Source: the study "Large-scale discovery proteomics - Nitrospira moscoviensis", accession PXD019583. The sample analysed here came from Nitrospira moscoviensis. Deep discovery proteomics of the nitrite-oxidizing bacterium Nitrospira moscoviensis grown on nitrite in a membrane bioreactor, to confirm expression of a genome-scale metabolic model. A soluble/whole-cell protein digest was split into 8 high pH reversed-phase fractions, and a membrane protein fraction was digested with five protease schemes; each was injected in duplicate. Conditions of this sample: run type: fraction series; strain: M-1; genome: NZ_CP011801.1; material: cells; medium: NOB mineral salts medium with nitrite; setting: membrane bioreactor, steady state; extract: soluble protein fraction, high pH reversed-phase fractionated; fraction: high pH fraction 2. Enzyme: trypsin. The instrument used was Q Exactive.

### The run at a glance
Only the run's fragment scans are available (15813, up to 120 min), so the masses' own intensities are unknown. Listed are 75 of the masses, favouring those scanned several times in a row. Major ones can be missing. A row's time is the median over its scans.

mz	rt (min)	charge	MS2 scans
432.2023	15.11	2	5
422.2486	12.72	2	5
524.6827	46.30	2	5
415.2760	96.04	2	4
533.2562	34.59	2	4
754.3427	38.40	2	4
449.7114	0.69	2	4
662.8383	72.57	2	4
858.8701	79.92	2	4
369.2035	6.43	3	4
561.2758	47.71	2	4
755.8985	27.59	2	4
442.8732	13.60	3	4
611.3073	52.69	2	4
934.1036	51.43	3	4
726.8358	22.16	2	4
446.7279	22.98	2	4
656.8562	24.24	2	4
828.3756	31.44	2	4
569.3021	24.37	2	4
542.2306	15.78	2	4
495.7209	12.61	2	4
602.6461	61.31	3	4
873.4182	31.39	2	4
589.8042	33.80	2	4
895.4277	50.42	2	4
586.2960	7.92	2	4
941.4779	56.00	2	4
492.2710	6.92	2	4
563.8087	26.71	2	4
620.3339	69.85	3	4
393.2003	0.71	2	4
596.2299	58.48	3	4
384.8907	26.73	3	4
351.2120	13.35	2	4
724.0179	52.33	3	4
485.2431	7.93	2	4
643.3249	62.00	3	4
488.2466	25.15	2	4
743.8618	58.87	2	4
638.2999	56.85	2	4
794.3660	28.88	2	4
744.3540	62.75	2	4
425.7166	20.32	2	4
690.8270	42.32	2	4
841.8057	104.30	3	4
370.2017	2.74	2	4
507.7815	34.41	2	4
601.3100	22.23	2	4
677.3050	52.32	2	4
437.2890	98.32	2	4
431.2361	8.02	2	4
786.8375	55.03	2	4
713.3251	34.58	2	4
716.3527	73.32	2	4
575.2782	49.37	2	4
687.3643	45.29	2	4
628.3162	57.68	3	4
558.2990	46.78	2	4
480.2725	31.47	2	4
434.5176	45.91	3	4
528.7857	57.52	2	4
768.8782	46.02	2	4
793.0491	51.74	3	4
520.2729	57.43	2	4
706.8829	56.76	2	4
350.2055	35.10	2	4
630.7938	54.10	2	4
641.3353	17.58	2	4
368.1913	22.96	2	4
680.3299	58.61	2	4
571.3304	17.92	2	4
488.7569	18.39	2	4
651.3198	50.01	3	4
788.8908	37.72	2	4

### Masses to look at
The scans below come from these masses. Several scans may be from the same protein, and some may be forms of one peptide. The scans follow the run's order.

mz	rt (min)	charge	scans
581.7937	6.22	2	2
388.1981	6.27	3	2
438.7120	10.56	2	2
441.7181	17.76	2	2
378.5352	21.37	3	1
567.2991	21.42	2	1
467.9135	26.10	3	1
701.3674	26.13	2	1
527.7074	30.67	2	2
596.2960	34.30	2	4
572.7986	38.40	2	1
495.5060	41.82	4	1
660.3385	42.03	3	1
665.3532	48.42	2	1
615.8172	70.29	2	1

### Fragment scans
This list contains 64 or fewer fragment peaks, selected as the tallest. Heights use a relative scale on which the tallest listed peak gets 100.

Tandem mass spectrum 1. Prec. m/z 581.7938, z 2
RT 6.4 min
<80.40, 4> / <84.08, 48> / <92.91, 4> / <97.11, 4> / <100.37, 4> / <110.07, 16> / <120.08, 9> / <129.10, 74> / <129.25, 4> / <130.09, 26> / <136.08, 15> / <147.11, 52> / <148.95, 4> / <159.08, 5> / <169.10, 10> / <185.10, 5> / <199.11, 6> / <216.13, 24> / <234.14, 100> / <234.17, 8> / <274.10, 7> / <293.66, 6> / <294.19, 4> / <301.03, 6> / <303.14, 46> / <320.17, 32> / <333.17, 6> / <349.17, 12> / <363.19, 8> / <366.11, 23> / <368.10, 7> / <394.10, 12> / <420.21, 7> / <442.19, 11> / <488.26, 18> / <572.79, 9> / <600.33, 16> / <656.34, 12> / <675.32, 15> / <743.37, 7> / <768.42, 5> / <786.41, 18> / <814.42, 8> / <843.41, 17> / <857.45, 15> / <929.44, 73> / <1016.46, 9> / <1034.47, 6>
ID: YRPAPASADSK
Estimated confidence: firm
From: Putative NADH-quinone oxidoreductase, subunit G (NITMOv2_0163, A0A0K2G6N0)
Interpreted peaks: imm K-NH3 84.08; y1-H2O 129.10; y1-NH3 130.09; imm Y 136.08; y1 147.11; internal-AS 159.08; internal-PA 169.10; y2-H2O 216.13; y2 234.14; internal-SAD 274.10; b2-NH3 303.14; b2 320.17; y3 349.17; b7-H2O²⁺ 363.19; y4 420.21; internal-PASAD 442.19; b4 488.26; precursor-H2O²⁺ 572.79; b6 656.34; y7 675.32; b7 743.37; a8 786.41; b8 814.42; y9 843.41; b9 929.44; b10 1016.46

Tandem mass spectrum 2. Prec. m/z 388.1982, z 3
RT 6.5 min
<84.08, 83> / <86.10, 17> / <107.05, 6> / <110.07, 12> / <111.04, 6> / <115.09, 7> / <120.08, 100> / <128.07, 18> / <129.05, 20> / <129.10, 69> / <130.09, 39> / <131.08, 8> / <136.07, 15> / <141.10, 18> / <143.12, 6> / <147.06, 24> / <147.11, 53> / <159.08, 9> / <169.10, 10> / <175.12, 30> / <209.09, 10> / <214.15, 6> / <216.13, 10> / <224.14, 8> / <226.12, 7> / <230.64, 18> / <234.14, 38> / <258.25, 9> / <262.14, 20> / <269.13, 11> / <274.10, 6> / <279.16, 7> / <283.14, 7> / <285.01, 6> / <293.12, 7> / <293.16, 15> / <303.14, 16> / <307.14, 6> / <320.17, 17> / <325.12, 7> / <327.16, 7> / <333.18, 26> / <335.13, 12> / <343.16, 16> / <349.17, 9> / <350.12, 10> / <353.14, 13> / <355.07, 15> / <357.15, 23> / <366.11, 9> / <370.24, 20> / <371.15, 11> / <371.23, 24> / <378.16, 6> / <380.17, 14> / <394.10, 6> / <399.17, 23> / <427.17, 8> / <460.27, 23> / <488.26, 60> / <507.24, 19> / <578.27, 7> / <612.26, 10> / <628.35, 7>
Same neutral mass as scan 1, at another charge and at about the same time. Recurring here: that scan's b2, b4, y1, y2 and y3.
ID: YRPAPASADSK
Estimated confidence: firm
From: Putative NADH-quinone oxidoreductase, subunit G (NITMOv2_0163, A0A0K2G6N0)
Interpreted peaks: imm K-NH3 84.08; y1-H2O 129.10; y1-NH3 130.09; imm Y 136.07; y1 147.11; y2-H2O 216.13; y2 234.14; internal-SAD 274.10; b5²⁺ 293.16; b2-NH3 303.14; b2 320.17; internal-APAS 327.16; y3 349.17; a4 460.27; b4 488.26; y5 507.24; y6 578.27

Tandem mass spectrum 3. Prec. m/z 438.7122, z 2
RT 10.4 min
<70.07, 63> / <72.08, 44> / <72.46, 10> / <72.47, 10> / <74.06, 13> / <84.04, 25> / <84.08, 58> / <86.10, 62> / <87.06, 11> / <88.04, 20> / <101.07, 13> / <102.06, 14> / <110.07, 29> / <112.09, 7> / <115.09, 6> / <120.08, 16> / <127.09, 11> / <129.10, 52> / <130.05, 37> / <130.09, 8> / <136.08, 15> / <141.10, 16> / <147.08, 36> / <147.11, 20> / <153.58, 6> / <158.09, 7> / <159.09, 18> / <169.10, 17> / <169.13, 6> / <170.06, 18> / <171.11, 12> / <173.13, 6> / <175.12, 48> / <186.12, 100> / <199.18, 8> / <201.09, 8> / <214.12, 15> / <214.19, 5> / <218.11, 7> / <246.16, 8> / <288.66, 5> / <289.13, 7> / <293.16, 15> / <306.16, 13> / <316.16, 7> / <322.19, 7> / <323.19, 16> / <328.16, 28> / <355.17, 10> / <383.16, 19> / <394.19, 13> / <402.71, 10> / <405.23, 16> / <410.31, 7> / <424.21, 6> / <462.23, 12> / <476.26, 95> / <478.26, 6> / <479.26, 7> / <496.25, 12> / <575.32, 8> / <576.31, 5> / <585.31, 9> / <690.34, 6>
ID: SSAHIYAQ
Estimated confidence: fair
Competing matches: EGGGPGQFK, speculative
From: Large ribosomal subunit protein uL18 (rplR, A0A0K2G9N2), if the peptide is right
Interpreted peaks (best match): imm Q-NH3 84.04; imm L/I 86.10; imm Q 101.07; imm H 110.07; y1-NH3 130.05; imm Y 136.08; y1 147.08; y2-NH3 201.09; y2 218.11; y5²⁺ 316.16; a4 355.17; b4 383.16; b5 496.25

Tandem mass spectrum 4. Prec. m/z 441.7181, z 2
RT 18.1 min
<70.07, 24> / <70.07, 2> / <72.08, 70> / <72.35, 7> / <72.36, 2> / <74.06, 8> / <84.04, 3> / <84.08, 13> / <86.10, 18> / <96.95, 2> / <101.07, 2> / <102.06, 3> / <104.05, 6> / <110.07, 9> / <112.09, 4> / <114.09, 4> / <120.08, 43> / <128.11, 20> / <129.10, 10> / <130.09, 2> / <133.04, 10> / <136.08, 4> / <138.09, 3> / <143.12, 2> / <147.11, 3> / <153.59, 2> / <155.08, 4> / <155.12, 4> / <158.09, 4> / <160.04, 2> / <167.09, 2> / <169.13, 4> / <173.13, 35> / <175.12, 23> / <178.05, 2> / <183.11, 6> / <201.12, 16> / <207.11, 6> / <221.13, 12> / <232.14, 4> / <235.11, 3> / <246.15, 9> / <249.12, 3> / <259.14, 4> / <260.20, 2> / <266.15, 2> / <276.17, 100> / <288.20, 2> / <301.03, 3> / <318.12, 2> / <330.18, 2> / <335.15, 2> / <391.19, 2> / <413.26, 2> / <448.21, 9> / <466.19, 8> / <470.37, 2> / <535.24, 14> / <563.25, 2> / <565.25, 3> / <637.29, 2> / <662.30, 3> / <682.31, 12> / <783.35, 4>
ID: VTFSGN(deam)TR
Estimated confidence: firm
From: YCII-related domain-containing protein (NITMOv2_0432, A0A0K2G7D6)
Interpreted peaks: imm V 72.08; imm T 74.06; imm R-NH3 112.09; imm F 120.08; y1-NH3 158.09; a2 173.13; y1 175.12; b2-H2O 183.11; b2 201.12; internal-FS-CO 207.11; internal-TF-CO 221.13; internal-FS 235.11; internal-TF 249.12; y2-NH3 259.14; y2 276.17; b3-H2O 330.18; y3 391.19; y4 448.21; y5 535.24; y6 682.31; y7 783.35

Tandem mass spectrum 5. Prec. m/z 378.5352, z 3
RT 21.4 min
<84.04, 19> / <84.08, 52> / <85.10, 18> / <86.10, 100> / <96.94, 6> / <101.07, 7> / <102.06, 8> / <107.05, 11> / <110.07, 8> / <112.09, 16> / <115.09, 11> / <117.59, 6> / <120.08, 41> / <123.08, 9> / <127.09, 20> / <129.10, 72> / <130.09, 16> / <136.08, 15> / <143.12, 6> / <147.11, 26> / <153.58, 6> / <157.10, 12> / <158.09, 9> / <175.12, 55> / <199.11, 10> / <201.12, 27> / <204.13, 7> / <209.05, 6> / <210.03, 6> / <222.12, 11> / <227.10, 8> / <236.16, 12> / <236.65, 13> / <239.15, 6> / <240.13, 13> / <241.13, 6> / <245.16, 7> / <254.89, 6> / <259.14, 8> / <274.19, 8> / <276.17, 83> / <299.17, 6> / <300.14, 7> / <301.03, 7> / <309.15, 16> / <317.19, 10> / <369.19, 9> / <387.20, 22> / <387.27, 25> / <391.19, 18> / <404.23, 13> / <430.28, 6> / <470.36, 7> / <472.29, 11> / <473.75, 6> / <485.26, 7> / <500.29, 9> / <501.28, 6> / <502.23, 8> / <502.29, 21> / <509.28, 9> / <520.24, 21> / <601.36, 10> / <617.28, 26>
ID: QKFIPEDTR
Estimated confidence: firm
From: Putative NADH-quinone oxidoreductase, subunit G (NITMOv2_0163, A0A0K2G6N0)
Interpreted peaks: imm E-H2O 84.04; imm K-NH3 84.08; imm L/I 86.10; a1 101.07; imm E 102.06; imm R-NH3 112.09; b2-H2O²⁺ 120.08; y1-NH3 158.09; y1 175.12; internal-PE-CO 199.11; internal-PE 227.10; b2-H2O 239.15; b2-NH3 240.13; y2-NH3 259.14; y2 276.17; b5-NH3²⁺ 299.17; y5-H2O²⁺ 300.14; y5²⁺ 309.15; b3-NH3 387.20; y3 391.19; b3 404.23; b4-NH3 500.29; y4-H2O 502.23; y4 520.24; y5 617.28

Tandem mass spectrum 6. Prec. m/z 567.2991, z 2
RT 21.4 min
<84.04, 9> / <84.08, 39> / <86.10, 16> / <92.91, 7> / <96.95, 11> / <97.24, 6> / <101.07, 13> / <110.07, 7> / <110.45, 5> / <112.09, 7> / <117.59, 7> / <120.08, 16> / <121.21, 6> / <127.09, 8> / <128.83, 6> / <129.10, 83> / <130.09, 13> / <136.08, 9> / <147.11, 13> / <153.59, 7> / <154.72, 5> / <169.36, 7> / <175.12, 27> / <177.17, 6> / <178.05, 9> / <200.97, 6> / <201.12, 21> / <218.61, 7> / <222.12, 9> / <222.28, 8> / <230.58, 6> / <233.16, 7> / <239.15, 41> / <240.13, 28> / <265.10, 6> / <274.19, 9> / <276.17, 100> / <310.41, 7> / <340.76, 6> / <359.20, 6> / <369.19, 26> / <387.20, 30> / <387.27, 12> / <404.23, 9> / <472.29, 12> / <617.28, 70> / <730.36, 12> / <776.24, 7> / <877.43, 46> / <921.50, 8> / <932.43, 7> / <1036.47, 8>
Same neutral mass as scan 5, in a different charge state and at about the same time. Shared peaks include that scan's b3, y1, y2 and y5.
ID: QKFIPEDTR
Estimated confidence: firm
From: Putative NADH-quinone oxidoreductase, subunit G (NITMOv2_0163, A0A0K2G6N0)
Interpreted peaks: imm E-H2O 84.04; imm K-NH3 84.08; imm L/I 86.10; a1 101.07; imm R-NH3 112.09; imm F 120.08; y1 175.12; b2-H2O 239.15; b2-NH3 240.13; y2 276.17; b3-NH3 387.20; b3 404.23; y5 617.28; y6 730.36; y7 877.43

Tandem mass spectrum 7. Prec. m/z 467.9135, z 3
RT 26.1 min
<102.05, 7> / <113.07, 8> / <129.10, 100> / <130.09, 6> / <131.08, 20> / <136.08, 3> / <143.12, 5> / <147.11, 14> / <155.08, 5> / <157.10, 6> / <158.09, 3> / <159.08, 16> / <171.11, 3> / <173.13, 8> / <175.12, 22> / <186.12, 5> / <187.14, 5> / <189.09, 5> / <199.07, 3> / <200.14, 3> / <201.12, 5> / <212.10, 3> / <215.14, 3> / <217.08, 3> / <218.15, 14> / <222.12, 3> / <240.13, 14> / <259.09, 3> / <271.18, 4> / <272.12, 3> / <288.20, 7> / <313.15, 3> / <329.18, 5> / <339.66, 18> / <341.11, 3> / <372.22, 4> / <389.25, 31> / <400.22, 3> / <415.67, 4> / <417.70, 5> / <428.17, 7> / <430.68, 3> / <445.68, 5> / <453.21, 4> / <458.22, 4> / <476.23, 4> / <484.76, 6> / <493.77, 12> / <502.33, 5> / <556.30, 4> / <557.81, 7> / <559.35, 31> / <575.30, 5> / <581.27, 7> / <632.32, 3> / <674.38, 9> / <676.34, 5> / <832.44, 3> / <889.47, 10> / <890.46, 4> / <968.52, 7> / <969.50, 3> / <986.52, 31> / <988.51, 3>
ID: ASEKPGGTDGLTLR
Estimated confidence: firm
From: Response regulator, LuxR family (NITMOv2_4017, A0A0K2GHK1)
Interpreted peaks: imm E 102.05; a2 131.08; internal-GL-CO 143.12; internal-PG 155.08; y1-NH3 158.09; b2 159.08; internal-GL 171.11; y1 175.12; y3-H2O²⁺ 186.12; internal-LT-CO 187.14; internal-SE-CO 189.09; internal-SE-H2O 199.07; internal-PGG 212.10; internal-LT 215.14; internal-SE 217.08; y2-NH3 271.18; y2 288.20; internal-PGGT 313.15; y6-NH3²⁺ 329.18; y3-NH3 372.22; y3 389.25; internal-PGGTD 428.17; y10-H2O²⁺ 484.76; y10²⁺ 493.77; y4 502.33; y11²⁺ 557.81; y5 559.35; y6 674.38; y8 832.44; y9 889.47; y10-H2O 968.52; y10-NH3 969.50; y10 986.52

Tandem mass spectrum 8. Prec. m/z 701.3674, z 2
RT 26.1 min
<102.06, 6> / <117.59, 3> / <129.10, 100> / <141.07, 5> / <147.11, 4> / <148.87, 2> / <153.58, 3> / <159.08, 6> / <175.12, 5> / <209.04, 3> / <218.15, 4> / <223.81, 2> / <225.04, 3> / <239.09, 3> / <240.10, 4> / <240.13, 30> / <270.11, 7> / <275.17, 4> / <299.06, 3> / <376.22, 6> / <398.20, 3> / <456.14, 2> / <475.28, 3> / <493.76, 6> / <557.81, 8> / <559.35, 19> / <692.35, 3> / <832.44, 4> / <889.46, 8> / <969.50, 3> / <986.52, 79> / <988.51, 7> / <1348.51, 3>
Same neutral mass as scan 7, at another charge and at about the same time. Shared peaks include that scan's b2, y1, y5, y8, y9, y10, y10²⁺ and y11²⁺.
ID: ASEKPGGTDGLTLR
Estimated confidence: firm
From: Response regulator, LuxR family (NITMOv2_4017, A0A0K2GHK1)
Interpreted peaks: imm E 102.06; b2-H2O 141.07; b2 159.08; y1 175.12; b3-H2O 270.11; b4-H2O 398.20; y10²⁺ 493.76; y11²⁺ 557.81; y5 559.35; y8 832.44; y9 889.46; y10-NH3 969.50; y10 986.52

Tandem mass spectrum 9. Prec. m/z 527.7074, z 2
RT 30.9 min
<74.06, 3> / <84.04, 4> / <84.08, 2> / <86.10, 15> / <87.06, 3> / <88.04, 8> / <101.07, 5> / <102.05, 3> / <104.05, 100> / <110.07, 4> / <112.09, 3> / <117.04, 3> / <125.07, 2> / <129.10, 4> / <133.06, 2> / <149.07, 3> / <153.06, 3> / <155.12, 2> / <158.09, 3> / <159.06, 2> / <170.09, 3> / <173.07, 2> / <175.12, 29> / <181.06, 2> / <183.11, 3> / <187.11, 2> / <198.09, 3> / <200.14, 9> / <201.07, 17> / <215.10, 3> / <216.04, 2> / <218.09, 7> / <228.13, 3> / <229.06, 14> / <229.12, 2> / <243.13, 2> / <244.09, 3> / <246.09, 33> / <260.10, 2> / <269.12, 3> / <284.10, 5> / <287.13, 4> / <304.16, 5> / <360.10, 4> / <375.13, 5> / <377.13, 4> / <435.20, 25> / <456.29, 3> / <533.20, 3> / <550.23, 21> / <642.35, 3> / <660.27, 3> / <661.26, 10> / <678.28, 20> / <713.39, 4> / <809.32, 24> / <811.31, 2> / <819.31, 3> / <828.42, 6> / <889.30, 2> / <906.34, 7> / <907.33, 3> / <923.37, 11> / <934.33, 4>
ID: MNMQDMER
Estimated confidence: firm
From: Putative NADH-quinone oxidoreductase, subunit G (NITMOv2_0163, A0A0K2G6N0)
Interpreted peaks: imm E-H2O 84.04; imm N 87.06; imm D 88.04; imm Q 101.07; imm E 102.05; imm M 104.05; imm R-NH3 112.09; y1-NH3 158.09; y1 175.12; a2 218.09; b2-NH3 229.06; internal-QD 244.09; b2 246.09; internal-MQ 260.10; y2-NH3 287.13; y2 304.16; b3-NH3 360.10; internal-MQD 375.13; b3 377.13; y3 435.20; y4-NH3 533.20; y4 550.23; y5-H2O 660.27; y5-NH3 661.26; y5 678.28; y6 809.32; y7-NH3 906.34; y7 923.37

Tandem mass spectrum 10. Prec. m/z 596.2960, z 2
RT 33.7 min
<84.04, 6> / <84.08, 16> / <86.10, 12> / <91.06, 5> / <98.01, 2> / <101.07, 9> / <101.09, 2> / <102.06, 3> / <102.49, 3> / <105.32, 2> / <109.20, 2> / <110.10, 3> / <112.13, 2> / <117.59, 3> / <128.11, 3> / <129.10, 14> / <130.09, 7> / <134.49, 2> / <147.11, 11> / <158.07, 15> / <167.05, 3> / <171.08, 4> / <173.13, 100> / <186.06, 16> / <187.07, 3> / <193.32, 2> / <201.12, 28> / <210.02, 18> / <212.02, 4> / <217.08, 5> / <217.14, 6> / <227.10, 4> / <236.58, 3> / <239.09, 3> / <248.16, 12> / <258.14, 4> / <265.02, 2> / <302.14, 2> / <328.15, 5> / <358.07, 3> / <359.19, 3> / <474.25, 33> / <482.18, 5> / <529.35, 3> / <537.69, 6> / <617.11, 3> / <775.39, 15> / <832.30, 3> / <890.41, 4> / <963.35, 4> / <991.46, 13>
ID: TVTDGPFPETK
Estimated confidence: firm
From: YCII-related domain-containing protein (NITMOv2_0432, A0A0K2G7D6)
Interpreted peaks: imm E-H2O 84.04; imm K-NH3 84.08; imm E 102.06; y1-H2O 129.10; y1-NH3 130.09; y1 147.11; a2 173.13; b2 201.12; internal-TD 217.08; internal-PE 227.10; y2 248.16; y3-H2O 359.19; y4 474.25; y7 775.39; y8 890.41; y9 991.46

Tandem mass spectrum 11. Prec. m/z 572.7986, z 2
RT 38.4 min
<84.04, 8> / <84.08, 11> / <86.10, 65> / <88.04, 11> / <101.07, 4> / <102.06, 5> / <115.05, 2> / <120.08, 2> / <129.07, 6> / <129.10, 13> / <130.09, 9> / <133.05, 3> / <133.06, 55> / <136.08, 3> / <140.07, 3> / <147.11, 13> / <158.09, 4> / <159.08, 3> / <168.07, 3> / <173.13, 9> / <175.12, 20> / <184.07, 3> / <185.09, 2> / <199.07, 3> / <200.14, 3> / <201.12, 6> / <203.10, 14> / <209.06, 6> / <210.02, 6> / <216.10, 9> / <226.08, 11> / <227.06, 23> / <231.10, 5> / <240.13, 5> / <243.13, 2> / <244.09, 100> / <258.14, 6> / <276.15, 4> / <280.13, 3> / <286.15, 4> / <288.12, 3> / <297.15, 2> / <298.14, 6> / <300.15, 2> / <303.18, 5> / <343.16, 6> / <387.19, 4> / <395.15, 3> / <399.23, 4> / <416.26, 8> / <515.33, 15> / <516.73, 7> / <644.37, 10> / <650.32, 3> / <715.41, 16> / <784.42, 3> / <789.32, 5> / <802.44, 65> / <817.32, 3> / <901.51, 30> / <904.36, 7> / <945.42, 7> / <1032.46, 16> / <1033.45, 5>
ID: DQVSAEVLQR
Estimated confidence: firm
From: Putative Efflux transporter, membrane fusion protein (NITMOv2_4292, A0A0K2GIH5)
Interpreted peaks: imm E-H2O 84.04; imm L/I 86.10; a1 88.04; imm Q 101.07; imm E 102.06; y1-NH3 158.09; internal-SA 159.08; y1 175.12; a2 216.10; b2-H2O 226.08; b2-NH3 227.06; internal-VSA-H2O 240.13; b2 244.09; internal-VSA 258.14; y2-NH3 286.15; internal-SAE 288.12; internal-AEV 300.15; y2 303.18; b3 343.16; internal-VSAE 387.19; y3-NH3 399.23; y3 416.26; y4 515.33; y5 644.37; y6 715.41; y7-H2O 784.42; y7 802.44; y8 901.51

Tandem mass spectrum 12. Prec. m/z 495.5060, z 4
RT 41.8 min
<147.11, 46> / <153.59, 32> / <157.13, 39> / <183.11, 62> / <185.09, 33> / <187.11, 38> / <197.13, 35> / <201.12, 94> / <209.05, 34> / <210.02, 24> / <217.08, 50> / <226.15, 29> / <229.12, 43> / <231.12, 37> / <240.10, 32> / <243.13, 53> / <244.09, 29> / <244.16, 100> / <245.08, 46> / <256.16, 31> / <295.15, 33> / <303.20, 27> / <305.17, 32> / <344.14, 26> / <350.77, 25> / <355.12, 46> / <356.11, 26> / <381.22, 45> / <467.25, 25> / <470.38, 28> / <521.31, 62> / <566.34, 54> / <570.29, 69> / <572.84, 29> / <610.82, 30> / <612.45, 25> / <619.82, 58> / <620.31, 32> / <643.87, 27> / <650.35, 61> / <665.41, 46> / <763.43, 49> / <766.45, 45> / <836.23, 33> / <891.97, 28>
ID: AAIEQDLVDEETVGKHPK
Estimated confidence: firm
From: Putative NADH-quinone oxidoreductase, subunit G (NITMOv2_0163, A0A0K2G6N0)
Interpreted peaks: y1 147.11; y2-H2O 226.15; y2 244.16; b3 256.16; internal-VDE 344.14; y3 381.22; y5 566.34; y10²⁺ 570.29; y11-H2O²⁺ 610.82; y11²⁺ 619.82; y6 665.41; y7 766.45

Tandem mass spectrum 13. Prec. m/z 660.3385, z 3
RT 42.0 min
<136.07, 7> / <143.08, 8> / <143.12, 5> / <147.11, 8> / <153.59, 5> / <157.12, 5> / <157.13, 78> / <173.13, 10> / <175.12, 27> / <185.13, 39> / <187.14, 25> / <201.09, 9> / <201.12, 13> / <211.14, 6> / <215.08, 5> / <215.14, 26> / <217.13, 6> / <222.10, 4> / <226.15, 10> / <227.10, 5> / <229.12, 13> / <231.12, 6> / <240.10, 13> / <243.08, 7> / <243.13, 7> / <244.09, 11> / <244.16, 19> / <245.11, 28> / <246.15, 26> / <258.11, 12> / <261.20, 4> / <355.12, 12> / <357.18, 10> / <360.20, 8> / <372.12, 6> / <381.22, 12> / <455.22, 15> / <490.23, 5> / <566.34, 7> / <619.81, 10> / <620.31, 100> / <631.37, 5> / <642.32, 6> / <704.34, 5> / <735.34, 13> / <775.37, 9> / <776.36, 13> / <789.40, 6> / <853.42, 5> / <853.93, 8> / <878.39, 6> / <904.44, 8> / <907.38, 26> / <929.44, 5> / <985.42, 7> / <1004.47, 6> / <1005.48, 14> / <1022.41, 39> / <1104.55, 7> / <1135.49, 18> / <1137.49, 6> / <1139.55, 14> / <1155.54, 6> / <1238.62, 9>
Same neutral mass as scan 12, in a different charge state and at about the same time. Shared peaks include that scan's y1, y2, y3, y5 and y11²⁺.
ID: AAIEQDLVDEETVGKHPK
Estimated confidence: good
From: Putative NADH-quinone oxidoreductase, subunit G (NITMOv2_0163, A0A0K2G6N0)
Interpreted peaks: b2 143.08; y1 147.11; y2-H2O 226.15; y2 244.16; y3 381.22; y5 566.34; y11²⁺ 619.81; y14-NH3²⁺ 789.40; y15-H2O²⁺ 853.42; y15-H2O²⁺ 13C 853.93; y10 1139.55; y11 1238.62

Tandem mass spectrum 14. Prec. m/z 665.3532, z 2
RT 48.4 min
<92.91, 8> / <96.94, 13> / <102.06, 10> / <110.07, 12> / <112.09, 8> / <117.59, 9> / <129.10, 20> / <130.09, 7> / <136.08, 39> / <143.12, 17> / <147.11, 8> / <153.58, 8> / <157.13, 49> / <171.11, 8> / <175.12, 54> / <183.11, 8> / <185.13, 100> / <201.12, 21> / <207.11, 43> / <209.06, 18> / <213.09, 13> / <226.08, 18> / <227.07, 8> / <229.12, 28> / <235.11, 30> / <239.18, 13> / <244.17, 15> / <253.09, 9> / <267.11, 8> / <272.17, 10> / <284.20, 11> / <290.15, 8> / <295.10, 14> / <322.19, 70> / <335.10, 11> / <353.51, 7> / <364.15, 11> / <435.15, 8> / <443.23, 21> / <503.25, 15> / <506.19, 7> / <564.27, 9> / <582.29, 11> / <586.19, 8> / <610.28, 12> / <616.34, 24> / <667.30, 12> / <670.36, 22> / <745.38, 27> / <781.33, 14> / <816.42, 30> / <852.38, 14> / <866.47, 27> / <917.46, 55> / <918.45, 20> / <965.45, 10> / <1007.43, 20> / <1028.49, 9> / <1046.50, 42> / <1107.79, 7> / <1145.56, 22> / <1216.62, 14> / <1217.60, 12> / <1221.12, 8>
ID: IAVETAELNVDR
Estimated confidence: firm
From: Putative Efflux transporter, membrane fusion protein (NITMOv2_4292, A0A0K2GIH5)
Interpreted peaks: imm E 102.06; imm R-NH3 112.09; a2 157.13; y1 175.12; b2 185.13; b3 284.20; y2 290.15; y4 503.25; y5 616.34; y6 745.38; y7 816.42; y8 917.46; y9-H2O 1028.49; y9 1046.50; y10 1145.56; y11 1216.62

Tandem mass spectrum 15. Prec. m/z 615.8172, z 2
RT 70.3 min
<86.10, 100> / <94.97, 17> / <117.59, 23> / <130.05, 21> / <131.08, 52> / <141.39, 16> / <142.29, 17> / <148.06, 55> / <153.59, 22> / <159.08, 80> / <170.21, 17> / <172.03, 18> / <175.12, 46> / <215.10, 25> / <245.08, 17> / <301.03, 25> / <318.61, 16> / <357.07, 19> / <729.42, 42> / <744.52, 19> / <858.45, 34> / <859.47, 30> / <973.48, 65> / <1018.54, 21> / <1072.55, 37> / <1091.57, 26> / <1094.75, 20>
ID: SAVDELEQAIR
Estimated confidence: firm
From: Response regulator, LuxR family (NITMOv2_4017, A0A0K2GHK1)
Interpreted peaks: imm L/I 86.10; a2 131.08; b2 159.08; y1 175.12; y6 729.42; y7 858.45; y8 973.48; y9 1072.55

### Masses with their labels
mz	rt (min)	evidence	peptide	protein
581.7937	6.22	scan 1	YRPAPASADSK	Putative NADH-quinone oxidoreductase, subunit G (A0A0K2G6N0)
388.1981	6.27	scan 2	YRPAPASADSK	Putative NADH-quinone oxidoreductase, subunit G (A0A0K2G6N0)
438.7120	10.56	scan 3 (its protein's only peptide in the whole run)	SSAHIYAQ (uncertain)	rplR, if the peptide is right (rests on one peptide)
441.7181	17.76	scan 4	VTFSGN(deam)TR	YCII-related domain-containing protein (A0A0K2G7D6)
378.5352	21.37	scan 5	QKFIPEDTR	Putative NADH-quinone oxidoreductase, subunit G (A0A0K2G6N0)
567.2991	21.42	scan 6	QKFIPEDTR	Putative NADH-quinone oxidoreductase, subunit G (A0A0K2G6N0)
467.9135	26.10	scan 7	ASEKPGGTDGLTLR	Response regulator, LuxR family (A0A0K2GHK1)
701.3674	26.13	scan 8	ASEKPGGTDGLTLR	Response regulator, LuxR family (A0A0K2GHK1)
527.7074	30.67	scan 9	MNMQDMER	Putative NADH-quinone oxidoreductase, subunit G (A0A0K2G6N0)
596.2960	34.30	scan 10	TVTDGPFPETK	YCII-related domain-containing protein (A0A0K2G7D6)
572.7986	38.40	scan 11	DQVSAEVLQR	Putative Efflux transporter, membrane fusion protein (A0A0K2GIH5)
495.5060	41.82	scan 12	AAIEQDLVDEETVGKHPK	Putative NADH-quinone oxidoreductase, subunit G (A0A0K2G6N0)
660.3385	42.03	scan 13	AAIEQDLVDEETVGKHPK	Putative NADH-quinone oxidoreductase, subunit G (A0A0K2G6N0)
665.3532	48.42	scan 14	IAVETAELNVDR	Putative Efflux transporter, membrane fusion protein (A0A0K2GIH5)
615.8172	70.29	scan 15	SAVDELEQAIR	Response regulator, LuxR family (A0A0K2GHK1)

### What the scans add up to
- Scans 1, 2, 5, 6, 9, 12 and 13: 4 peptides of Putative NADH-quinone oxidoreductase, subunit G (NITMOv2_0163, A0A0K2G6N0). These scans cover residues 140-148, 465-482, 773-783 and 819-826 of its 901 residues.
- Scans 4 and 10: 2 peptides of YCII-related domain-containing protein (NITMOv2_0432, A0A0K2G7D6). These scans cover residues 55-73 of its 143 residues.
- Scans 7, 8 and 15: 2 peptides of Response regulator, LuxR family (NITMOv2_4017, A0A0K2GHK1). These scans cover residues 106-116 and 141-154 of its 214 residues.
- Scans 11 and 14: 2 peptides of Putative Efflux transporter, membrane fusion protein (NITMOv2_4292, A0A0K2GIH5). These scans cover residues 199-210 and 261-270 of its 478 residues.